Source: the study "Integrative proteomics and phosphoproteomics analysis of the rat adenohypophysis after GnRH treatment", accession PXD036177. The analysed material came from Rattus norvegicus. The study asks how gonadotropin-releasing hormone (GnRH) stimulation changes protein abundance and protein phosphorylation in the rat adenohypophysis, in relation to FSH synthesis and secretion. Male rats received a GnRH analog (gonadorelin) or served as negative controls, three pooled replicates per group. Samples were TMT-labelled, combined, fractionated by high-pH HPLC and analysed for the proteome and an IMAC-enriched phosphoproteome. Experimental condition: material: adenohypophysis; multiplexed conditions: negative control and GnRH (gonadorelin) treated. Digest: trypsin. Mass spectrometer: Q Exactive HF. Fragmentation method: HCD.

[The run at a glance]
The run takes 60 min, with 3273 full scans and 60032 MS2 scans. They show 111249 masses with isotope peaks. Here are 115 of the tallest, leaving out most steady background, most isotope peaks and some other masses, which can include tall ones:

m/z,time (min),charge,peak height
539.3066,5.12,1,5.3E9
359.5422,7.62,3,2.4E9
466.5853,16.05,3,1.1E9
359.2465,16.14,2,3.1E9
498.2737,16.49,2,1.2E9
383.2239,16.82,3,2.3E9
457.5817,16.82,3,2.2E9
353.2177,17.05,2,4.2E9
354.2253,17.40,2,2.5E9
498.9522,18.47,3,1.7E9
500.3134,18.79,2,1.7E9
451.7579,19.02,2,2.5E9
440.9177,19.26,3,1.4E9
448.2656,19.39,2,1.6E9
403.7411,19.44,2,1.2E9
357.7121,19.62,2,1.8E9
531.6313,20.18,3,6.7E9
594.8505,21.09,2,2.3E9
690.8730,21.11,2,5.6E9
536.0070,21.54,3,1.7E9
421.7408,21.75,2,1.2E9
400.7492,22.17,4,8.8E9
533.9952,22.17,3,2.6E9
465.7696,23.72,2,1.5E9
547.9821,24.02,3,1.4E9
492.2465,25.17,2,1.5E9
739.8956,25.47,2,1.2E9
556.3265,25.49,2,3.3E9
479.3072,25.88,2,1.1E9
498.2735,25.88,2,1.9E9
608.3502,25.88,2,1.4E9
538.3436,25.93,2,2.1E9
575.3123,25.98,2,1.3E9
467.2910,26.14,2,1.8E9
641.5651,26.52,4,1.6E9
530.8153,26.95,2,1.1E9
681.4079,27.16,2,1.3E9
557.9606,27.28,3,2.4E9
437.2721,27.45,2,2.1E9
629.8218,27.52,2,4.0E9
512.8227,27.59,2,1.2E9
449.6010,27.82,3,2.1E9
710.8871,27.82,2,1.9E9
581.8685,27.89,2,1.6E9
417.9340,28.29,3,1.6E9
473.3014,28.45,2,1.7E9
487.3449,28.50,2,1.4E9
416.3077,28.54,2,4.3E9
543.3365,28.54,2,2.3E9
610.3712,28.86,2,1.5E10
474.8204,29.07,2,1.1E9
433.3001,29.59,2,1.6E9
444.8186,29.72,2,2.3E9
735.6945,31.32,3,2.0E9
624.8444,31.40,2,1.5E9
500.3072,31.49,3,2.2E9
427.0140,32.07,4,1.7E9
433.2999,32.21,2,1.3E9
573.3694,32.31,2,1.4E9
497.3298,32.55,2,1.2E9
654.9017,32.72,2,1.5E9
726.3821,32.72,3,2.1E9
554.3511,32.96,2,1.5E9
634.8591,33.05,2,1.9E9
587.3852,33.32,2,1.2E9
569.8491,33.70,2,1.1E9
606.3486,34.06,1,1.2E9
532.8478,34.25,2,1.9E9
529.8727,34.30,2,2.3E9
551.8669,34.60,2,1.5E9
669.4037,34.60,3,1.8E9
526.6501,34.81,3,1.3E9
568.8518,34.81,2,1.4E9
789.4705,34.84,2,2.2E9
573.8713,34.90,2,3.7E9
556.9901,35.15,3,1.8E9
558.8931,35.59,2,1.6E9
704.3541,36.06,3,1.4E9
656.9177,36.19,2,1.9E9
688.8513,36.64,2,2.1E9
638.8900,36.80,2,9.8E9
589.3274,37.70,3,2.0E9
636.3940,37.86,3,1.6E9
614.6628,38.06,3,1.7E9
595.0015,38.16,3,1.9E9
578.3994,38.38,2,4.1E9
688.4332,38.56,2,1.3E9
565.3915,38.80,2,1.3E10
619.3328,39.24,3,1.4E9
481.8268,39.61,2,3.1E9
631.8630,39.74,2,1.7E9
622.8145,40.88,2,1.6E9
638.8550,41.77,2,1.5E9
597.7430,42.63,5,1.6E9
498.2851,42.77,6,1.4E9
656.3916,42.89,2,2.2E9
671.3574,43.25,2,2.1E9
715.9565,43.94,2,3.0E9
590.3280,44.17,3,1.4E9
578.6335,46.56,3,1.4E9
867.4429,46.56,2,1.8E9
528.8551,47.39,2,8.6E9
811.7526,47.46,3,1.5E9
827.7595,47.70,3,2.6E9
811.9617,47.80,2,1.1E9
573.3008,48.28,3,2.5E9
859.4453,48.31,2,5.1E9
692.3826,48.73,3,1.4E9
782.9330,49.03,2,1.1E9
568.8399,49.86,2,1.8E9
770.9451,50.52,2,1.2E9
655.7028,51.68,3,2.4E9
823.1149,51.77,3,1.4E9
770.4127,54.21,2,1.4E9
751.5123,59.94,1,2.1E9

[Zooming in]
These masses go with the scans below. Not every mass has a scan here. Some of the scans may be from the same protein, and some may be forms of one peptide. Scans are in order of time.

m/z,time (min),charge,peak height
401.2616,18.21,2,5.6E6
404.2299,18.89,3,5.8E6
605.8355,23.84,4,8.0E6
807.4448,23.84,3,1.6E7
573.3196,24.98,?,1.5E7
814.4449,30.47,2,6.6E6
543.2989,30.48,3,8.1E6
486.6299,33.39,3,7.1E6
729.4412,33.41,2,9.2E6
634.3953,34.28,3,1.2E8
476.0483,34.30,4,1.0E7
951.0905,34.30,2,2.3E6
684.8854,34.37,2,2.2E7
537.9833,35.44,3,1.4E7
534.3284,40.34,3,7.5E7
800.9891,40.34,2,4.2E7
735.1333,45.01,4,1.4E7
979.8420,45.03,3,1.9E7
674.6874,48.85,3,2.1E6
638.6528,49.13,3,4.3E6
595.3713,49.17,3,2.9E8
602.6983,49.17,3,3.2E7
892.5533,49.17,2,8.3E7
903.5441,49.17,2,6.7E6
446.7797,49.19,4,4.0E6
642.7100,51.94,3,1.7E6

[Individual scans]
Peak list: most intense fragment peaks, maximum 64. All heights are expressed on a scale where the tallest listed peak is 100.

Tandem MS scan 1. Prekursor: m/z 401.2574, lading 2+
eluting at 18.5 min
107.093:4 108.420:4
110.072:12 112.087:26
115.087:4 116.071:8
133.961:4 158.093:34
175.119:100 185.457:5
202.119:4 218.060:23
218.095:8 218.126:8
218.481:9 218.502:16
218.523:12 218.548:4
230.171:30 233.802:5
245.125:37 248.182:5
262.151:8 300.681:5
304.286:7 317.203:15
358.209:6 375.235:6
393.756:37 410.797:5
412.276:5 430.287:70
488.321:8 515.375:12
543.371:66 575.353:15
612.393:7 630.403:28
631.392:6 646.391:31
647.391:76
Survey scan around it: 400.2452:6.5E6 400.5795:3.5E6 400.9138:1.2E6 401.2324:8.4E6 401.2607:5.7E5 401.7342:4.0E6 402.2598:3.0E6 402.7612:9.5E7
Top hit: unidentified

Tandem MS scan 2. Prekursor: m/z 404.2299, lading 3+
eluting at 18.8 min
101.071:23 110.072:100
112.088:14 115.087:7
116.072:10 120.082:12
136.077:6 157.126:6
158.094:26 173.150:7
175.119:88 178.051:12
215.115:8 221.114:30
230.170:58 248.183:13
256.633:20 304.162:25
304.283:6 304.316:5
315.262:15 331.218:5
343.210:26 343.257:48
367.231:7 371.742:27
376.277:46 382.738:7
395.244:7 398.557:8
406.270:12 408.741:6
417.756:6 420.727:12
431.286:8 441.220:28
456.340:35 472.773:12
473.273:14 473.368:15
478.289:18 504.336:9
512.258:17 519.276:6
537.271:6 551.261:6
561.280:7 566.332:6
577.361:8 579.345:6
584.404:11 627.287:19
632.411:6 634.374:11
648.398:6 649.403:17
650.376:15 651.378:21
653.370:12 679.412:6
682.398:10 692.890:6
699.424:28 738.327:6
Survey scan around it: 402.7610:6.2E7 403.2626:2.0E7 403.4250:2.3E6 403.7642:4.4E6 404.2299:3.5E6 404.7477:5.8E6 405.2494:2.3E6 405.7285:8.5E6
Top hit: [TMT6plex]-LLQDAHER, 99%
From: non-specific serine/threonine protein kinase (Mast3, A0A8I6A5R8)
What each peak is:
175.119	y1
304.162	y2
441.220	y3
221.114	y3++
512.258	y4
256.633	y4++
627.287	y5
343.257	b1
456.340	b2
584.404	b3
699.424	b4
158.094	y1-NH3
738.327	y6-NH3
682.398	b4-NH3
315.262	a1
398.557	precursor-NH3+++
101.071	imm Q
110.072	imm H
112.088	imm R-NH3
230.170	intact tag

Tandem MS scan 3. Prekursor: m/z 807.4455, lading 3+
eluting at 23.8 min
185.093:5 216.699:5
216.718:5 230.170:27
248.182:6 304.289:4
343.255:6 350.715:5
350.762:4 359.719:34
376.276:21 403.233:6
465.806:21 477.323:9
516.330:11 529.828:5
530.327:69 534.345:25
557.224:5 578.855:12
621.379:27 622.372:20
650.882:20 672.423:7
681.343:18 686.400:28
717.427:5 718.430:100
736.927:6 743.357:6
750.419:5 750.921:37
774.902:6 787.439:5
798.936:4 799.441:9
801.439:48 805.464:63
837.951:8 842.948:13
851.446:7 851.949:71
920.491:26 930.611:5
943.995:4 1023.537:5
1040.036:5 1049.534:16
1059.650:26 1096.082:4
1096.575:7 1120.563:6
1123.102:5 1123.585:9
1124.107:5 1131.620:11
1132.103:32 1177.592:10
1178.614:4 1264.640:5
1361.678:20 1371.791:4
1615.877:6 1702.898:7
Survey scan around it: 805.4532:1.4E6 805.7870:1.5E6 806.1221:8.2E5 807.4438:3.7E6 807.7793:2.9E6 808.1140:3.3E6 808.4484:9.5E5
Top hit: [TMT6plex]-LK[TMT6plex]TEEPSGAEDSPSGTK[TMT6plex], 99%
From: C3H1-type domain-containing protein (Zc3h11a, A0ABK0LL44)
What each peak is:
376.276	y1
477.323	y2
534.345	y3
621.379	y4
718.430	y5
359.719	y5++
805.464	y6
403.233	y6++
920.491	y7
1049.534	y8
1120.563	y9
1177.592	y10
1264.640	y11
1361.678	y12
681.343	y12++
343.255	b1
350.762	b2++
930.611	b4
465.806	b4++
1059.650	b5
530.327	b5++
578.855	b6++
622.372	b7++
650.882	b8++
1371.791	b9
686.400	b9++
750.921	b10++
1615.877	b11
1702.898	b12
851.949	b12++
943.995	b14++
516.330	y3-H2O
350.715	y5-H2O++
842.948	b12-H2O++
801.439	precursor-H2O+++
185.093	int PS
557.224	int PSGAED
230.170	intact tag

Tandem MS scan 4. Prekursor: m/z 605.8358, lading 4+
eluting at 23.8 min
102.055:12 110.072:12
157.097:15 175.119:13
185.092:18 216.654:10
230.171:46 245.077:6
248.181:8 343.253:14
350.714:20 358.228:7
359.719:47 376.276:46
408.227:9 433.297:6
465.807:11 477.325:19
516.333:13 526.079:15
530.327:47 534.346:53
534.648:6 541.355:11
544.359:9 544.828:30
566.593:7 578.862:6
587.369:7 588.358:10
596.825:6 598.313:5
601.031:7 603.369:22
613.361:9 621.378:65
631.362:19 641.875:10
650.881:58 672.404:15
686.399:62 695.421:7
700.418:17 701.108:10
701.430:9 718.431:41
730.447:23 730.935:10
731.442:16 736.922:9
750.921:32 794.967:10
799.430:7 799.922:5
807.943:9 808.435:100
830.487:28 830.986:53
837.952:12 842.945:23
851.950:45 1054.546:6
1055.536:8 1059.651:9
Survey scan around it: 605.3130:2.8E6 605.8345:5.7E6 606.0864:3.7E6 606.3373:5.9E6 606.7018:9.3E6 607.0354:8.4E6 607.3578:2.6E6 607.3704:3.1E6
The same neutral mass as scan 3, in a different charge state and at about the same time. The peaks in common include that scan's b10++, b12++, y1, y2, y3, y4, y5 and y5++.
Top hit: [TMT6plex]-LK[TMT6plex]TEEPSGAEDSPSGTK[TMT6plex], 99%
From: C3H1-type domain-containing protein (Zc3h11a, A0ABK0LL44)
What each peak is:
376.276	y1
477.325	y2
534.346	y3
621.378	y4
718.431	y5
359.719	y5++
343.253	b1
465.807	b4++
1059.651	b5
530.327	b5++
650.881	b8++
686.399	b9++
750.921	b10++
808.435	b11++
851.950	b12++
516.333	y3-H2O
603.369	y4-H2O
700.418	y5-H2O
350.714	y5-H2O++
613.361	b7-H2O++
641.875	b8-H2O++
799.430	b11-H2O++
799.922	b11-NH3++
842.945	b12-H2O++
157.097	int PS-CO
185.092	int PS
245.077	int ED
588.358	int K[TMT6plex]TE
102.055	imm E
230.171	intact tag

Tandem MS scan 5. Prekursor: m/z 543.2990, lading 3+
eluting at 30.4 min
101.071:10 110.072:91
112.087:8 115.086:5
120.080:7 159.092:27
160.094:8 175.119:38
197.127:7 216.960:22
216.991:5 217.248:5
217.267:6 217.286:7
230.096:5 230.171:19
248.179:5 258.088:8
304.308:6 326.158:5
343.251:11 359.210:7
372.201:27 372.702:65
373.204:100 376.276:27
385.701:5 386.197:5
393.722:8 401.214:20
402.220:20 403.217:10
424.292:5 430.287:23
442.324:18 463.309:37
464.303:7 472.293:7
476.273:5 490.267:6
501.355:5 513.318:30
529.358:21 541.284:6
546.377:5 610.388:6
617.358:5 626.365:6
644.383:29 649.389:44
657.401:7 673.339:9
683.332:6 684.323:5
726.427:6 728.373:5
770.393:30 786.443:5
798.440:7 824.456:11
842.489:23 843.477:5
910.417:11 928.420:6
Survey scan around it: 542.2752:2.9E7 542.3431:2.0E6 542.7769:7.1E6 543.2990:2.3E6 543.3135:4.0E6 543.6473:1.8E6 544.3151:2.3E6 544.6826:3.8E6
Top hit: [TMT6plex]-LSVQSNPC[Carbamidomethyl]PQLR, 99%
From: C3H1-type domain-containing protein (Zc3h11a, A0ABK0LL44)
What each peak is:
175.119	y1
513.318	y4
673.339	y5
770.393	y6
385.701	y6++
343.251	b1
430.287	b2
529.358	b3
657.401	b4
726.427	b5-H2O
501.355	a3
101.071	imm Q
112.087	imm R-NH3
230.171	intact tag

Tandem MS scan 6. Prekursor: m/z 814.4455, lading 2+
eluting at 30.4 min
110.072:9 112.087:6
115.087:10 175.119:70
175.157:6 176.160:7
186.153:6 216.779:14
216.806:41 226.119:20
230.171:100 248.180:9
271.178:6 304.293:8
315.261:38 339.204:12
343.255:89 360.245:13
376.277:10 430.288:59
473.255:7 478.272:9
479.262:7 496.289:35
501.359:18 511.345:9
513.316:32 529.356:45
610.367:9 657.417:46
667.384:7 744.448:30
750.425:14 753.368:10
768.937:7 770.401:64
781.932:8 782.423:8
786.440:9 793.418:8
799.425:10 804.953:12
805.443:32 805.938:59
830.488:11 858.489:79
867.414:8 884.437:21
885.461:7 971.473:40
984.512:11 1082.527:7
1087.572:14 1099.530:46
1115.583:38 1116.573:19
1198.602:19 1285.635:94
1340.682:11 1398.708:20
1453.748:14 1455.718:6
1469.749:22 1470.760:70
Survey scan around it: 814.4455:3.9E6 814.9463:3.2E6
The same neutral mass as scan 5, in a different charge state and at about the same time. Shared peaks include scan 5's b1, b2, b3, b4, y1, y4 and y6.
Top hit: [TMT6plex]-LSVQSNPC[Carbamidomethyl]PQLR, 99%
From: C3H1-type domain-containing protein (Zc3h11a, A0ABK0LL44)
What each peak is:
175.119	y1
513.316	y4
770.401	y6
884.437	y7
971.473	y8
1099.530	y9
1198.602	y10
1285.635	y11
343.255	b1
430.288	b2
529.356	b3
657.417	b4
744.448	b5
858.489	b6
1115.583	b8
1340.682	b10
271.178	y2-NH3
496.289	y4-NH3
753.368	y6-NH3
867.414	y7-NH3
511.345	b3-H2O
315.261	a1
501.359	a3
1087.572	a8
805.443	precursor-H2O++
805.938	precursor-NH3++
226.119	int PQ
339.204	int PQL
112.087	imm R-NH3
230.171	intact tag

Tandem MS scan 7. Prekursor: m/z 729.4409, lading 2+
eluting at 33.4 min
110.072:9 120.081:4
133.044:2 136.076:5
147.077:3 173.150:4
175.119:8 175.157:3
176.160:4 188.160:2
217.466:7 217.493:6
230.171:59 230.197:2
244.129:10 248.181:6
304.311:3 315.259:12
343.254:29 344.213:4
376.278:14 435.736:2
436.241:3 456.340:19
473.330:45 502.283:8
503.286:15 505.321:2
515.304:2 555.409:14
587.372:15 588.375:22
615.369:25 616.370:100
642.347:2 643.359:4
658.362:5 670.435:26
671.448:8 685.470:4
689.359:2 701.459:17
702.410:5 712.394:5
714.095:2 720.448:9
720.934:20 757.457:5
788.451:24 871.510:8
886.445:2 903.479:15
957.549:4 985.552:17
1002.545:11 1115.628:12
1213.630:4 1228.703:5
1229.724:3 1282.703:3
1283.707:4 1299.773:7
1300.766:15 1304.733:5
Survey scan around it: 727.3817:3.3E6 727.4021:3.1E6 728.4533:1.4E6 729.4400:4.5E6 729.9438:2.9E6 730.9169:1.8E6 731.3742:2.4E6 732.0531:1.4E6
Top hit: [TMT6plex]-LLVDSNNPK[TMT6plex], 99%
From: DNA-directed RNA polymerase subunit (Polr2a, D4A5A6)
What each peak is:
376.278	y1
473.330	y2
587.372	y3
788.451	y5
903.479	y6
1002.545	y7
1115.628	y8
343.254	b1
456.340	b2
555.409	b3
670.435	b4
871.510	b6
985.552	b7
886.445	y6-NH3
315.259	a1
720.934	precursor-NH3++
230.171	intact tag

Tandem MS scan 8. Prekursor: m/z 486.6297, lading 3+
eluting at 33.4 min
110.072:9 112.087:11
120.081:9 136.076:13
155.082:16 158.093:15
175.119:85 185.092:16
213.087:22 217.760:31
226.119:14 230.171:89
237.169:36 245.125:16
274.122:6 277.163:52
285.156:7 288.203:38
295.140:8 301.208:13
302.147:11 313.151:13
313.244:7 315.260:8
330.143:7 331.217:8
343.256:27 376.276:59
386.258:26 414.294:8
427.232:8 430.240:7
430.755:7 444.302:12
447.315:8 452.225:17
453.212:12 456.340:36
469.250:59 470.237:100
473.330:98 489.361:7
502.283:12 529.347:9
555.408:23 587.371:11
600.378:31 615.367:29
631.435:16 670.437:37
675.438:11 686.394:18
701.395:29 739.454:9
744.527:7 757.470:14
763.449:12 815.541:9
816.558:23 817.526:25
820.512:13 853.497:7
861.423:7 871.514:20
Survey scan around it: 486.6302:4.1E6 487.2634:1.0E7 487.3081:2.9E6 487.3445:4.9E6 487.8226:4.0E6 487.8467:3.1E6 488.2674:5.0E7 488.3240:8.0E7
Same neutral mass as scan 7, at another charge and at about the same time. Shared peaks include that scan's b1, b2, b3, b4, b6, y1, y2 and y3.
Top hit: [TMT6plex]-LLVDSNNPK[TMT6plex], 99%
From: DNA-directed RNA polymerase subunit (Polr2a, D4A5A6)
What each peak is:
376.276	y1
473.330	y2
237.169	y2++
587.371	y3
343.256	b1
456.340	b2
555.408	b3
670.437	b4
757.470	b5
871.514	b6
739.454	b5-H2O
853.497	b6-H2O
315.260	a1
230.171	intact tag

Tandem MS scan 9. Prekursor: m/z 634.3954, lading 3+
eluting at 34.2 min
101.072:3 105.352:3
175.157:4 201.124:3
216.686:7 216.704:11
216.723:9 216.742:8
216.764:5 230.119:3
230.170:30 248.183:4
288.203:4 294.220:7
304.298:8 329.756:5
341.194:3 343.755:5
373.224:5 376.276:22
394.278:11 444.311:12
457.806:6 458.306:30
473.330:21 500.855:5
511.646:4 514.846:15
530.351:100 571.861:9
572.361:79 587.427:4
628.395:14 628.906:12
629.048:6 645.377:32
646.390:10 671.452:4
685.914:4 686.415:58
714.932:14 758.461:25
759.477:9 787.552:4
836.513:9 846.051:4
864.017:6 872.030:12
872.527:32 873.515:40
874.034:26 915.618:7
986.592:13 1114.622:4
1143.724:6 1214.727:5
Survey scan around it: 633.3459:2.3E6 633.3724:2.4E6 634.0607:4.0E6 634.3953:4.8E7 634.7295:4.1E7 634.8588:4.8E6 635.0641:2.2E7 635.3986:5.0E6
Top hit: [TMT6plex]-K[TMT6plex]VTQLDLDGPK[TMT6plex], 99%
From: 28 kDa heat- and acid-stable phosphoprotein (Pdap1, Q62785)
What each peak is:
376.276	y1
473.330	y2
530.351	y3
645.377	y4
758.461	y5
1114.622	y8
587.427	b1
294.220	b1++
343.755	b2++
787.552	b3
394.278	b3++
915.618	b4
458.306	b4++
514.846	b5++
1143.724	b6
572.361	b6++
628.906	b7++
686.415	b8++
714.932	b9++
628.395	precursor-H2O+++
201.124	int VT
101.072	imm Q
230.170	intact tag

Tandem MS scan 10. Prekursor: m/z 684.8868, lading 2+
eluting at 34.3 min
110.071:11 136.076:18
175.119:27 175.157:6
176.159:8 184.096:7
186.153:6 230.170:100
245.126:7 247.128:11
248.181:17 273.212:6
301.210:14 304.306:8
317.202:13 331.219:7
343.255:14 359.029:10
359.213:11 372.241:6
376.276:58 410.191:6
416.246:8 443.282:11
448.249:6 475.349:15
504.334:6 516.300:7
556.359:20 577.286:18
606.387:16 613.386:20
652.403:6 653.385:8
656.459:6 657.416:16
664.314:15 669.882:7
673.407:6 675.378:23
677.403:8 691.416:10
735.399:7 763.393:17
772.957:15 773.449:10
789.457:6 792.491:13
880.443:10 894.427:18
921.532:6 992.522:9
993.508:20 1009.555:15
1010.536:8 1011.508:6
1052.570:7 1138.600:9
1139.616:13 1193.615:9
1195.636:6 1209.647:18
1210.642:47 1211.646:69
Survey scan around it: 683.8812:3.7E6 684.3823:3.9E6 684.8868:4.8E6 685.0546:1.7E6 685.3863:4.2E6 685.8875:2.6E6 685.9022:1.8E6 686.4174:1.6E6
Top hit: [TMT6plex]-SMESVMVK[TMT6plex], 99%
From: DNA-directed RNA polymerase subunit (Polr2a, D4A5A6)
What each peak is:
376.276	y1
475.349	y2
606.387	y3
792.491	y5
921.532	y6
1052.570	y7
317.202	b1
448.249	b2
577.286	b3
664.314	b4
763.393	b5
894.427	b6
993.508	b7
735.399	a5
230.170	intact tag

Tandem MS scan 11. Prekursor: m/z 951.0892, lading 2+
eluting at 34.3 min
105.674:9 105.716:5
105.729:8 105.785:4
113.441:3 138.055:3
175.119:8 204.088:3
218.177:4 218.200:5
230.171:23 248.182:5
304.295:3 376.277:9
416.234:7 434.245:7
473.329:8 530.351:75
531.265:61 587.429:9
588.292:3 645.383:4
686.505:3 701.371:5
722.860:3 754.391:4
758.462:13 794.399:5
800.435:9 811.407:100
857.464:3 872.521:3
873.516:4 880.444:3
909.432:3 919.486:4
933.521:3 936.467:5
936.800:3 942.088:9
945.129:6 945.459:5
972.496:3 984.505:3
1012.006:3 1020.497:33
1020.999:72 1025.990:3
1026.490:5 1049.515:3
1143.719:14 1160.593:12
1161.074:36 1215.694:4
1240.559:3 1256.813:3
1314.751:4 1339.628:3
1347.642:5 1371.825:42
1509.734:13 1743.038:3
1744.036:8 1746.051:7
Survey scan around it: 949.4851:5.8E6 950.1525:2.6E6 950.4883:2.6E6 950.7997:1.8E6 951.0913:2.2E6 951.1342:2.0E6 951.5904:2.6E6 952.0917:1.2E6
Same neutral mass as scan 9, at another charge and at about the same time. The peaks in common include that scan's b1, b6, y1, y2, y3, y4 and y5.
Top hit: [TMT6plex]-K[TMT6plex]VTQLDLDGPK[TMT6plex], 99%
From: 28 kDa heat- and acid-stable phosphoprotein (Pdap1, Q62785)
What each peak is:
376.277	y1
473.329	y2
530.351	y3
645.383	y4
758.462	y5
1215.694	y9
1314.751	y10
587.429	b1
686.505	b2
1143.719	b6
1256.813	b7
1371.825	b8
942.088	precursor-H2O++
230.171	intact tag

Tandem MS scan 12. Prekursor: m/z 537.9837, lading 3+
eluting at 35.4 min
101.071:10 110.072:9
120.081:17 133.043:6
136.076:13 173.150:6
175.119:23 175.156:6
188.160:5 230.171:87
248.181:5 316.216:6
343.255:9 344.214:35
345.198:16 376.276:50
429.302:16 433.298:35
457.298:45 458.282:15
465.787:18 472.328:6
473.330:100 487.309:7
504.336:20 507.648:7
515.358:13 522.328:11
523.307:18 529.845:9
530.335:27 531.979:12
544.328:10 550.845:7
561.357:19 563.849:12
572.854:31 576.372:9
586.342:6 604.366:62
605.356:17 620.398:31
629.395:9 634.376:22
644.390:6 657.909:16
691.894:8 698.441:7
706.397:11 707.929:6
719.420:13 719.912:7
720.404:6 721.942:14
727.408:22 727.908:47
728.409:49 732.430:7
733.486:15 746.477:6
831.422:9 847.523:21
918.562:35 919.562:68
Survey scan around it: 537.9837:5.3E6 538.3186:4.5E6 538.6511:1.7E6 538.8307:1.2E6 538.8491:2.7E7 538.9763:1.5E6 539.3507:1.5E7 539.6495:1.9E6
Top hit: [TMT6plex]-DLFTC[Carbamidomethyl]TIK[TMT6plex]R, 90%
From: Cullin-associated NEDD8-dissociated protein 1 (Cand1, P97536)
What each peak is:
175.119	y1
634.376	y8++
345.198	b1
458.282	b2
605.356	b3
706.397	b4
719.420	b8++
531.979	precursor-H2O+++
120.081	imm F
133.043	imm C(cam)
230.171	intact tag

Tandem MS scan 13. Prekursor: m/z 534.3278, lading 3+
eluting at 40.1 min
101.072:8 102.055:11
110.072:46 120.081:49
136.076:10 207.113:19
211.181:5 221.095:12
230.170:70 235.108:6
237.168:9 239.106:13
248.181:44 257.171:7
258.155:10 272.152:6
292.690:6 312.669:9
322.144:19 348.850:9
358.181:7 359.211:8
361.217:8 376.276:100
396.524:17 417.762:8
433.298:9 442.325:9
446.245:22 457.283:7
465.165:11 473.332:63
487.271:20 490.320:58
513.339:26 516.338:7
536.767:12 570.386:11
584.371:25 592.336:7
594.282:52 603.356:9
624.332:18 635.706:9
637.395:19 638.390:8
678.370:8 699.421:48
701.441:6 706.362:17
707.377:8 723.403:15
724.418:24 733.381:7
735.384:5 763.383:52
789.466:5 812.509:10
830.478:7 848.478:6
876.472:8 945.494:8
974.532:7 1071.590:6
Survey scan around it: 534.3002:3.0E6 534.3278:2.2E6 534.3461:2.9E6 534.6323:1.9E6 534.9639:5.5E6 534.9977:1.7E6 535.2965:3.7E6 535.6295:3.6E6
Top hit: [TMT6plex]-VLQEITSQPK[TMT6plex], 99%
From: Cullin-associated NEDD8-dissociated protein 1 (Cand1, P97536)
What each peak is:
376.276	y1
473.332	y2
237.168	y2++
789.466	y5
442.325	b2
570.386	b3
699.421	b4
812.509	b5
584.371	y3-NH3
101.072	imm Q
102.055	imm E
230.170	intact tag

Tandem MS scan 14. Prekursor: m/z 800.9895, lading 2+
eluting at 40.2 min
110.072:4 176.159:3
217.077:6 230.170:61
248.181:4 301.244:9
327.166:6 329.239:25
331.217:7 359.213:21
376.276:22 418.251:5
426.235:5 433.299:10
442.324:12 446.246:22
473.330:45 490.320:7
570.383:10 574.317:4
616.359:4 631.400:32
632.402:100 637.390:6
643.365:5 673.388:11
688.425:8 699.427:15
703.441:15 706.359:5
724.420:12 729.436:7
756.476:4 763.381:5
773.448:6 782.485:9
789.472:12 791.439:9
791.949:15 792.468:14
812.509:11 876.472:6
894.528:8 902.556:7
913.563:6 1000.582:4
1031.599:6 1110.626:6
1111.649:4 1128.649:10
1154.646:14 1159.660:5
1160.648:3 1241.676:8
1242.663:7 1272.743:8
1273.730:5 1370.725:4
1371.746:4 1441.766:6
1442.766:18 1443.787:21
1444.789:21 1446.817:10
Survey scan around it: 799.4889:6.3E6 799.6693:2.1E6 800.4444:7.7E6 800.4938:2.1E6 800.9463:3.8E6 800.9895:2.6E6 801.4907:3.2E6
The same neutral mass as scan 13, in a different charge state and at about the same time. Shared peaks include scan 13's b2, b3, b4, b5, y1, y2 and y5.
Top hit: [TMT6plex]-VLQEITSQPK[TMT6plex], 99%
From: Cullin-associated NEDD8-dissociated protein 1 (Cand1, P97536)
What each peak is:
376.276	y1
473.330	y2
688.425	y4
789.472	y5
902.556	y6
1031.599	y7
1159.660	y8
1272.743	y9
329.239	b1
442.324	b2
570.383	b3
699.427	b4
812.509	b5
913.563	b6
1000.582	b7
1128.649	b8
1110.626	b8-H2O
301.244	a1
792.468	precursor-NH3++
230.170	intact tag

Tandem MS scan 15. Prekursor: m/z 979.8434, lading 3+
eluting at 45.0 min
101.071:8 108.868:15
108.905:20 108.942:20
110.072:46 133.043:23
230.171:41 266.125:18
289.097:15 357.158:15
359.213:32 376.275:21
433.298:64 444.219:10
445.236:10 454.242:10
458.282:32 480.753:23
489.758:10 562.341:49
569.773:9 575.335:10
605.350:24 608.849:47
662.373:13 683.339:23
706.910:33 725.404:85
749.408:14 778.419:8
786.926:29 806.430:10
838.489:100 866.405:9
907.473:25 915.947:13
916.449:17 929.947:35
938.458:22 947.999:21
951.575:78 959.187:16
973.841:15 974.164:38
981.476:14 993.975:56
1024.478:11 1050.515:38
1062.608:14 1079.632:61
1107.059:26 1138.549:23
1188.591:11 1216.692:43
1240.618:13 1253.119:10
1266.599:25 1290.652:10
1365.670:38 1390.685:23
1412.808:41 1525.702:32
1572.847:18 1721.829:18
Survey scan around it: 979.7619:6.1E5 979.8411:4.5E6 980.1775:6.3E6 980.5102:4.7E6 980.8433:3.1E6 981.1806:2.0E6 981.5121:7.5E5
Top hit: [TMT6plex]-EVFGSGTAC[Carbamidomethyl]QVC[Carbamidomethyl]PVHQILYEGK[TMT6plex], 99%
From: Branched-chain-amino-acid aminotransferase, mitochondrial (Bcat2, O35854)
What each peak is:
376.275	y1
433.298	y2
562.341	y3
725.404	y4
838.489	y5
951.575	y6
1079.632	y7
1216.692	y8
608.849	y8++
1412.808	y10
706.910	y10++
1572.847	y11
786.926	y11++
1240.618	y20++
359.213	b1
458.282	b2
605.350	b3
662.373	b4
749.408	b5
806.430	b6
907.473	b7
1138.549	b9
1266.599	b10
1365.670	b11
1525.702	b12
1721.829	b14
929.947	b15++
993.975	b16++
1050.515	b17++
1107.059	b18++
1188.591	b19++
1253.119	b20++
1062.608	y7-NH3
778.419	y11-NH3++
973.841	precursor-H2O+++
974.164	precursor-NH3+++
266.125	int HQ
289.097	int C[Carbamidomethyl]Q
357.158	int VC[Carbamidomethyl]P
575.335	int PVHQI
101.071	imm Q
110.072	imm H
133.043	imm C(cam)
230.171	intact tag

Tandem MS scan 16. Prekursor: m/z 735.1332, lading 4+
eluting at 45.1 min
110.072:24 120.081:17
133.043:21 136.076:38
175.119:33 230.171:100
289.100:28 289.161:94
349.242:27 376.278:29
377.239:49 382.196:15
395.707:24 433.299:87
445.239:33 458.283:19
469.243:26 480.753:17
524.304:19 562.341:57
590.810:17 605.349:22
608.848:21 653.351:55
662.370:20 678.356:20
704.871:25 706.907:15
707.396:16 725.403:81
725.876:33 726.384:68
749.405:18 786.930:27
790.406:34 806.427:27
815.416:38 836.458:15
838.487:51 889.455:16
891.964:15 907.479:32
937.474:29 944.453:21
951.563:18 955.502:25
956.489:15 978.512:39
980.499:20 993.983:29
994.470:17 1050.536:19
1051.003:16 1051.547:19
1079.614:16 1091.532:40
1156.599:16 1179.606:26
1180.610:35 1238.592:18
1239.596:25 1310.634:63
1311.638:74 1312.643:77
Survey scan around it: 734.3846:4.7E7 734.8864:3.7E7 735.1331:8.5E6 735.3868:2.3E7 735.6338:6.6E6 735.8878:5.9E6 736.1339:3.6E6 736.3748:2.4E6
The same neutral mass as scan 15, at another charge and at about the same time. Recurring here: that scan's y2, y3, y4, y5, y6, y8++, y10++ and y11++.
Top hit: [TMT6plex]-EVFGSGTAC[Carbamidomethyl]QVC[Carbamidomethyl]PVHQILYEGK[TMT6plex], 99%
From: Branched-chain-amino-acid aminotransferase, mitochondrial (Bcat2, O35854)
What each peak is:
376.278	y1
433.299	y2
562.341	y3
725.403	y4
838.487	y5
951.563	y6
608.848	y8++
706.907	y10++
786.930	y11++
836.458	y12++
980.499	y14++
458.283	b2
605.349	b3
662.370	b4
749.405	b5
806.427	b6
907.479	b7
978.512	b8
993.983	b16++
707.396	y4-H2O
891.964	y13-NH3++
889.455	b7-H2O
110.072	imm H
120.081	imm F
133.043	imm C(cam)
136.076	imm Y
230.171	intact tag

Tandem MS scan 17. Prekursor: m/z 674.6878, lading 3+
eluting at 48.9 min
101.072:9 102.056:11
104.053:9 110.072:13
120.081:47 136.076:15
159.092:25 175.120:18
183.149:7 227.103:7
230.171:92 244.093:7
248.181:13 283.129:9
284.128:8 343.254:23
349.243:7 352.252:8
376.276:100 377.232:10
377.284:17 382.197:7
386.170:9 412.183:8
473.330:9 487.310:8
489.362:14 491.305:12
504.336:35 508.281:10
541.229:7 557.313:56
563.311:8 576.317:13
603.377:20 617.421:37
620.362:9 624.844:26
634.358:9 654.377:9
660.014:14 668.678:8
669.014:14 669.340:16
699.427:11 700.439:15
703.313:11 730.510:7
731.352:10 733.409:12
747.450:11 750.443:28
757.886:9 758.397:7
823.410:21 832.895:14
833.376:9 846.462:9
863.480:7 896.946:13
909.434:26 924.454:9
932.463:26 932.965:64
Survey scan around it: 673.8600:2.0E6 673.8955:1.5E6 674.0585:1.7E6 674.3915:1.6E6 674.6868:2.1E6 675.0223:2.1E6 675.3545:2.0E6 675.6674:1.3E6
Top hit: [TMT6plex]-FMATNDLMTELQK[TMT6plex] with a sodium ion in place of a proton (+21.982 Da); the site is not settled, 90%
From: Cullin-associated NEDD8-dissociated protein 1 (Cand1, P97536)
What each peak is:
376.276	y1
504.336	y2
617.421	y3
557.313	y7++
757.886	y11++
823.410	y12++
508.281	b2
909.434	b6
487.310	y2-NH3
349.243	a1
668.678	precursor-H2O+++
669.014	precursor-NH3+++
101.072	imm Q
104.053	imm M
120.081	imm F
230.171	intact tag

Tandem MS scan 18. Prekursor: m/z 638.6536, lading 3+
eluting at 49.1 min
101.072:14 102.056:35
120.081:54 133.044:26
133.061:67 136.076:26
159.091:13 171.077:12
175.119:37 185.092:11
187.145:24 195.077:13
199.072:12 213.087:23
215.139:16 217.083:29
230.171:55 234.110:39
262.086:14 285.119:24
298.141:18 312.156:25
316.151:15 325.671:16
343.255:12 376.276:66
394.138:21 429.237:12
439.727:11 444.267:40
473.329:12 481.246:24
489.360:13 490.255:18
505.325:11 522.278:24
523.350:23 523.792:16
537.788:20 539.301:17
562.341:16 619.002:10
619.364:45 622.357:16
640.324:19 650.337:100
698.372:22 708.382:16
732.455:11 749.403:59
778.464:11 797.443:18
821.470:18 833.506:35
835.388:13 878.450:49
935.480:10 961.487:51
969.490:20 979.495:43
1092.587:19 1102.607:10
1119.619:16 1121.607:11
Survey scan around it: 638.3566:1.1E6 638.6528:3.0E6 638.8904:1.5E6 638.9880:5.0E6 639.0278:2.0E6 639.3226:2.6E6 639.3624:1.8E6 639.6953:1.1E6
Top hit: [TMT6plex]-EYQVETIVDTLC[Carbamidomethyl]TN, 99%
From: Cullin-associated NEDD8-dissociated protein 1 (Cand1, P97536)
What each peak is:
133.061	y1
234.110	y2
394.138	y3
522.278	b2
650.337	b3
749.403	b4
878.450	b5
979.495	b6
1092.587	b7
217.083	y2-NH3
961.487	b6-H2O
298.141	int VDT-H2O
316.151	int VDT
429.237	int TIVD
101.072	imm Q
102.056	imm E
133.044	imm C(cam)
136.076	imm Y
230.171	intact tag

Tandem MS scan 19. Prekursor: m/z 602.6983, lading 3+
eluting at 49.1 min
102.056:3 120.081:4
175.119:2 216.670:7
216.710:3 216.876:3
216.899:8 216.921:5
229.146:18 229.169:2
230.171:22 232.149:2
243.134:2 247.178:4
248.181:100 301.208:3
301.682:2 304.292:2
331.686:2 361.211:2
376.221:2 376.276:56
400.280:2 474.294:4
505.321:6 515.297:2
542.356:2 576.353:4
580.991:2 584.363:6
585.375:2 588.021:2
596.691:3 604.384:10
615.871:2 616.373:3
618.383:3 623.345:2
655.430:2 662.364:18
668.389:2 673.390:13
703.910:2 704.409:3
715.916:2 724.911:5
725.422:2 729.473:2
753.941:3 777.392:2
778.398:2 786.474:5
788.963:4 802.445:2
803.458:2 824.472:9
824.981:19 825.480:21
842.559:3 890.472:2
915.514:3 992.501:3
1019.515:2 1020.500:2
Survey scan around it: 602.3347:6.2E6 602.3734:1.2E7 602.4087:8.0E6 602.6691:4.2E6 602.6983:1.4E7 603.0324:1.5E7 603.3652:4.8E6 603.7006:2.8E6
Top hit: [TMT6plex]-AVAALLTIPEAEK[TMT6plex] with a sodium ion in place of a proton (+21.982 Da); the site is not settled, 90%
From: Cullin-associated NEDD8-dissociated protein 1 (Cand1, P97536)
What each peak is:
376.276	y1
505.321	y2
576.353	y3
668.389	y10++
703.910	y11++
301.208	b1
400.280	b2
542.356	b4
655.430	b5
596.691	precursor-H2O+++
102.056	imm E
230.171	intact tag
704.409	y11++ iso1

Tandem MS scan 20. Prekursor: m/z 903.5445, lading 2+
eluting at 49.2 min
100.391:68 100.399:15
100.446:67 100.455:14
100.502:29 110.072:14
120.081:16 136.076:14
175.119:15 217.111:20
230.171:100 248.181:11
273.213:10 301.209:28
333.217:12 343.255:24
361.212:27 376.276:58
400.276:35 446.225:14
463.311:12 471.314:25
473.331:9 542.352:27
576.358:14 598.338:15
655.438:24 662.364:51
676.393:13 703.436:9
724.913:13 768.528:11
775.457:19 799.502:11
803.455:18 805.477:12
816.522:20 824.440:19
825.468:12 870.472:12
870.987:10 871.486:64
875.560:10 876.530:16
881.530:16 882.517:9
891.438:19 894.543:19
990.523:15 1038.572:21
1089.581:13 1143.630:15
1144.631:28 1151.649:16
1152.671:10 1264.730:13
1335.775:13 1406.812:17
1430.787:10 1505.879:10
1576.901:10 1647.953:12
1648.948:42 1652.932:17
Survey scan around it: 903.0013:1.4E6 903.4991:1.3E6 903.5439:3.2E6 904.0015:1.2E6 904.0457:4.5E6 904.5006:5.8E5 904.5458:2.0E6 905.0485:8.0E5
The same neutral mass as scan 19, in a different charge state and at about the same time. The peaks in common include scan 19's b1, b2, b4, b5, y1 and y3.
Top hit: [TMT6plex]-AVAALLTIPEAEK[TMT6plex], carrying a sodium ion in place of a proton (+21.982 Da) at an undetermined site, 90%
From: Cullin-associated NEDD8-dissociated protein 1 (Cand1, P97536)
What each peak is:
376.276	y1
576.358	y3
824.440	y5
1038.572	y7
1151.649	y8
1264.730	y9
1335.775	y10
1406.812	y11
1505.879	y12
301.209	b1
400.276	b2
471.314	b3
542.352	b4
655.438	b5
768.528	b6
273.213	a1
894.543	precursor-H2O++
230.171	intact tag

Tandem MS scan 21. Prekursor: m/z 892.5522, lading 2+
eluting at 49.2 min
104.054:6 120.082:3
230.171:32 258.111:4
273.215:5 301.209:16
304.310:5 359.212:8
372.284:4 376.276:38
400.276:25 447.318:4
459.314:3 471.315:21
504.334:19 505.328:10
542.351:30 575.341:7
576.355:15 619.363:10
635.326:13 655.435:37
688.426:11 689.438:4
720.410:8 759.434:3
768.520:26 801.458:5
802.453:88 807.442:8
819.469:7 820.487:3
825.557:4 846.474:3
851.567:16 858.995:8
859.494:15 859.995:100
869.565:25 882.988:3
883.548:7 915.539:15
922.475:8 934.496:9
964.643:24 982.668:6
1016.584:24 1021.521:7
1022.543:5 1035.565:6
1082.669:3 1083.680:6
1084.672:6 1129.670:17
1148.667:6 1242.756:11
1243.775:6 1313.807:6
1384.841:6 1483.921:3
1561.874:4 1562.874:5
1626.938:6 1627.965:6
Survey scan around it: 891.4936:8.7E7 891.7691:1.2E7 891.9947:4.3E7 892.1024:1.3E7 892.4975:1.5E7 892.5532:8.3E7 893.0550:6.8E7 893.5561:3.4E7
Against scan 19, the neutral mass is about 21.98 Da lighter. Recurring here: scan 19's b1, b2, b4, b5, y1 and y3.
Top hit: [TMT6plex]-AVAALLTIPEAEK[TMT6plex], 99%
From: Cullin-associated NEDD8-dissociated protein 1 (Cand1, P97536)
What each peak is:
376.276	y1
576.355	y3
802.453	y5
915.539	y6
1016.584	y7
1129.670	y8
1242.756	y9
1313.807	y10
1384.841	y11
301.209	b1
400.276	b2
471.315	b3
542.351	b4
655.435	b5
768.520	b6
869.565	b7
851.567	b7-H2O
964.643	b8-H2O
273.215	a1
372.284	a2
883.548	precursor-H2O++
230.171	intact tag
Probably co-isolated: [TMT6plex]-LMTIMDSMNDQELDSTDGAK[TMT6plex] (3+, m/z 891.77): y3 504.334, b3 575.341, y4 619.363, b4 688.426, y5 720.410, y6 807.442, b5 819.469, y7 922.475, b6 934.496

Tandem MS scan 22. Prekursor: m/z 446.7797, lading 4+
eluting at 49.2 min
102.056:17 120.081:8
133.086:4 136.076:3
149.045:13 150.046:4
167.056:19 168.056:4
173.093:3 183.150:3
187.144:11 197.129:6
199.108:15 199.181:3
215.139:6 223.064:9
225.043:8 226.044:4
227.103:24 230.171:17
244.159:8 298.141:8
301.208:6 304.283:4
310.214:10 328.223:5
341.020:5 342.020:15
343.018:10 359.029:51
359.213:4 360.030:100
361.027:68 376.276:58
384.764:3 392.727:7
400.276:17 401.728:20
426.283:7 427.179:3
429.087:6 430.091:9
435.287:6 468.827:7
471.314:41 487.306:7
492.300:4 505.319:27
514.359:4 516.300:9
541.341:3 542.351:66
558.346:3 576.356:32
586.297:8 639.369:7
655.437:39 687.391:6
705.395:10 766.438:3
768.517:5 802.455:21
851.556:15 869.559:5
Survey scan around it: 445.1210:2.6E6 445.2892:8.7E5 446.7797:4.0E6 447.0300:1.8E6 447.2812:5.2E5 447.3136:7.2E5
The same neutral mass as scan 21, at another charge and at about the same time. Shared peaks include that scan's b3, b4, b5, b6, b7, y1, y3 and y5.
Top hit: [TMT6plex]-AVAALLTIPEAEK[TMT6plex], 99%
From: Cullin-associated NEDD8-dissociated protein 1 (Cand1, P97536)
What each peak is:
376.276	y1
505.319	y2
576.356	y3
705.395	y4
802.455	y5
401.728	y5++
301.208	b1
400.276	b2
471.314	b3
542.351	b4
655.437	b5
768.517	b6
869.559	b7
487.306	y2-H2O
244.159	y2-H2O++
558.346	y3-H2O
687.391	y4-H2O
392.727	y5-H2O++
851.556	b7-H2O
514.359	a4
187.144	int LT-CO
197.129	int LT-H2O
199.108	int PE-CO
215.139	int LT
227.103	int PE
298.141	int PEA
310.214	int LLT-H2O
328.223	int LLT
102.056	imm E
230.171	intact tag

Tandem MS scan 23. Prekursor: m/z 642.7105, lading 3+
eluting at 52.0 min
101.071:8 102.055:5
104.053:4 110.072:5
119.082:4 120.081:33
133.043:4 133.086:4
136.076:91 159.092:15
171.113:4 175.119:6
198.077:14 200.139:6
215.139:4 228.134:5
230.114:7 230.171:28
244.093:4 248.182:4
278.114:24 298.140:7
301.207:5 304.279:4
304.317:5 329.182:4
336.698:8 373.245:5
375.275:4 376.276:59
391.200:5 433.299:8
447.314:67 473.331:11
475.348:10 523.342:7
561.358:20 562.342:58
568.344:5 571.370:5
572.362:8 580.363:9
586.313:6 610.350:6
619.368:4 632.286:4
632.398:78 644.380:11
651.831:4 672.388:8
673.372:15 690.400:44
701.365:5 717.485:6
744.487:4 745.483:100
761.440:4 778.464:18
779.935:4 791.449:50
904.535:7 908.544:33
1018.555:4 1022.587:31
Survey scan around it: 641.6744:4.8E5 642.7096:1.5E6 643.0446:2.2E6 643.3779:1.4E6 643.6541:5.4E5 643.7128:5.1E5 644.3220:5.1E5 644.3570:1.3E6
Top hit: [TMT6plex]-AFLALYNLTQDAK[TMT6plex], 99%
From: Glutathione S-transferase LANCL1 (Lancl1, Q9QX69)
What each peak is:
376.276	y1
447.314	y2
562.342	y3
690.400	y4
791.449	y5
904.535	y6
301.207	b1
561.358	b3
632.398	b4
745.483	b5
908.544	b6
1022.587	b7
672.388	y4-H2O
673.372	y4-NH3
336.698	y4-H2O++
717.485	a5
200.139	int NL-CO
215.139	int LT
228.134	int NL
230.114	int TQ
244.093	int QD
278.114	int YN
329.182	int NLT
391.200	int LYN
101.071	imm Q
120.081	imm F
136.076	imm Y
230.171	intact tag

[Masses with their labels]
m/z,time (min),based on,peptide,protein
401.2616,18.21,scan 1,unknown,-
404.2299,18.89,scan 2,[TMT6plex]-LLQDAHER,Mast3
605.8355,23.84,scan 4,[TMT6plex]-LK[TMT6plex]TEEPSGAEDSPSGTK[TMT6plex],Zc3h11a
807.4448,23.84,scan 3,[TMT6plex]-LK[TMT6plex]TEEPSGAEDSPSGTK[TMT6plex],Zc3h11a
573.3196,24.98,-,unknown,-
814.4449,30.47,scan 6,[TMT6plex]-LSVQSNPC[Carbamidomethyl]PQLR,Zc3h11a
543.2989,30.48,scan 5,[TMT6plex]-LSVQSNPC[Carbamidomethyl]PQLR,Zc3h11a
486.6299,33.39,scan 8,[TMT6plex]-LLVDSNNPK[TMT6plex],Polr2a
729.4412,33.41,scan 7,[TMT6plex]-LLVDSNNPK[TMT6plex],Polr2a
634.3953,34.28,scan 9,[TMT6plex]-K[TMT6plex]VTQLDLDGPK[TMT6plex],Pdap1
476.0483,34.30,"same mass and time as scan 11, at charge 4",[TMT6plex]-K[TMT6plex]VTQLDLDGPK[TMT6plex],Pdap1
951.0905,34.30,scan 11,[TMT6plex]-K[TMT6plex]VTQLDLDGPK[TMT6plex],Pdap1
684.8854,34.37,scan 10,[TMT6plex]-SMESVMVK[TMT6plex],Polr2a
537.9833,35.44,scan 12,[TMT6plex]-DLFTC[Carbamidomethyl]TIK[TMT6plex]R,Cand1
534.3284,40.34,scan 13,[TMT6plex]-VLQEITSQPK[TMT6plex],Cand1
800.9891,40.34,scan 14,[TMT6plex]-VLQEITSQPK[TMT6plex],Cand1
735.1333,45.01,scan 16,[TMT6plex]-EVFGSGTAC[Carbamidomethyl]QVC[Carbamidomethyl]PVHQILYEGK[TMT6plex],Bcat2
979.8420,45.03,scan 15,[TMT6plex]-EVFGSGTAC[Carbamidomethyl]QVC[Carbamidomethyl]PVHQILYEGK[TMT6plex],Bcat2
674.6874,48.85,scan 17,"[TMT6plex]-FMATNDLMTELQK[TMT6plex] plus a sodium ion in place of a proton (+21.982 Da), site not determined",Cand1
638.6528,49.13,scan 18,[TMT6plex]-EYQVETIVDTLC[Carbamidomethyl]TN,Cand1
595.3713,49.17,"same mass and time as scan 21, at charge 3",[TMT6plex]-AVAALLTIPEAEK[TMT6plex],Cand1
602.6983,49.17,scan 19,"[TMT6plex]-AVAALLTIPEAEK[TMT6plex], carrying a sodium ion in place of a proton (+21.982 Da) at an undetermined site",Cand1
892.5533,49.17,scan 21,[TMT6plex]-AVAALLTIPEAEK[TMT6plex],Cand1
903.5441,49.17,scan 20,[TMT6plex]-AVAALLTIPEAEK[TMT6plex] + a sodium ion in place of a proton (+21.982 Da) (site open),Cand1
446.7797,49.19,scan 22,[TMT6plex]-AVAALLTIPEAEK[TMT6plex],Cand1
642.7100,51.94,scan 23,[TMT6plex]-AFLALYNLTQDAK[TMT6plex],Lancl1

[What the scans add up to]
- Scans 3, 4, 5 and 6: 2 peptides of C3H1-type domain-containing protein (Zc3h11a, A0ABK0LL44). These scans cover residues 139-150 and 370-386 of its 807 residues.
- Scans 7, 8 and 10: 2 peptides of DNA-directed RNA polymerase subunit (Polr2a, D4A5A6). These scans cover residues 117-125 and 867-874 of its 1970 residues.
- Scans 12, 13, 14, 17, 18, 19, 20, 21 and 22: 5 peptides of Cullin-associated NEDD8-dissociated protein 1 (Cand1, P97536). These scans cover residues 24-36, 81-94, 567-575, 895-904 and 1179-1191 of its 1230 residues.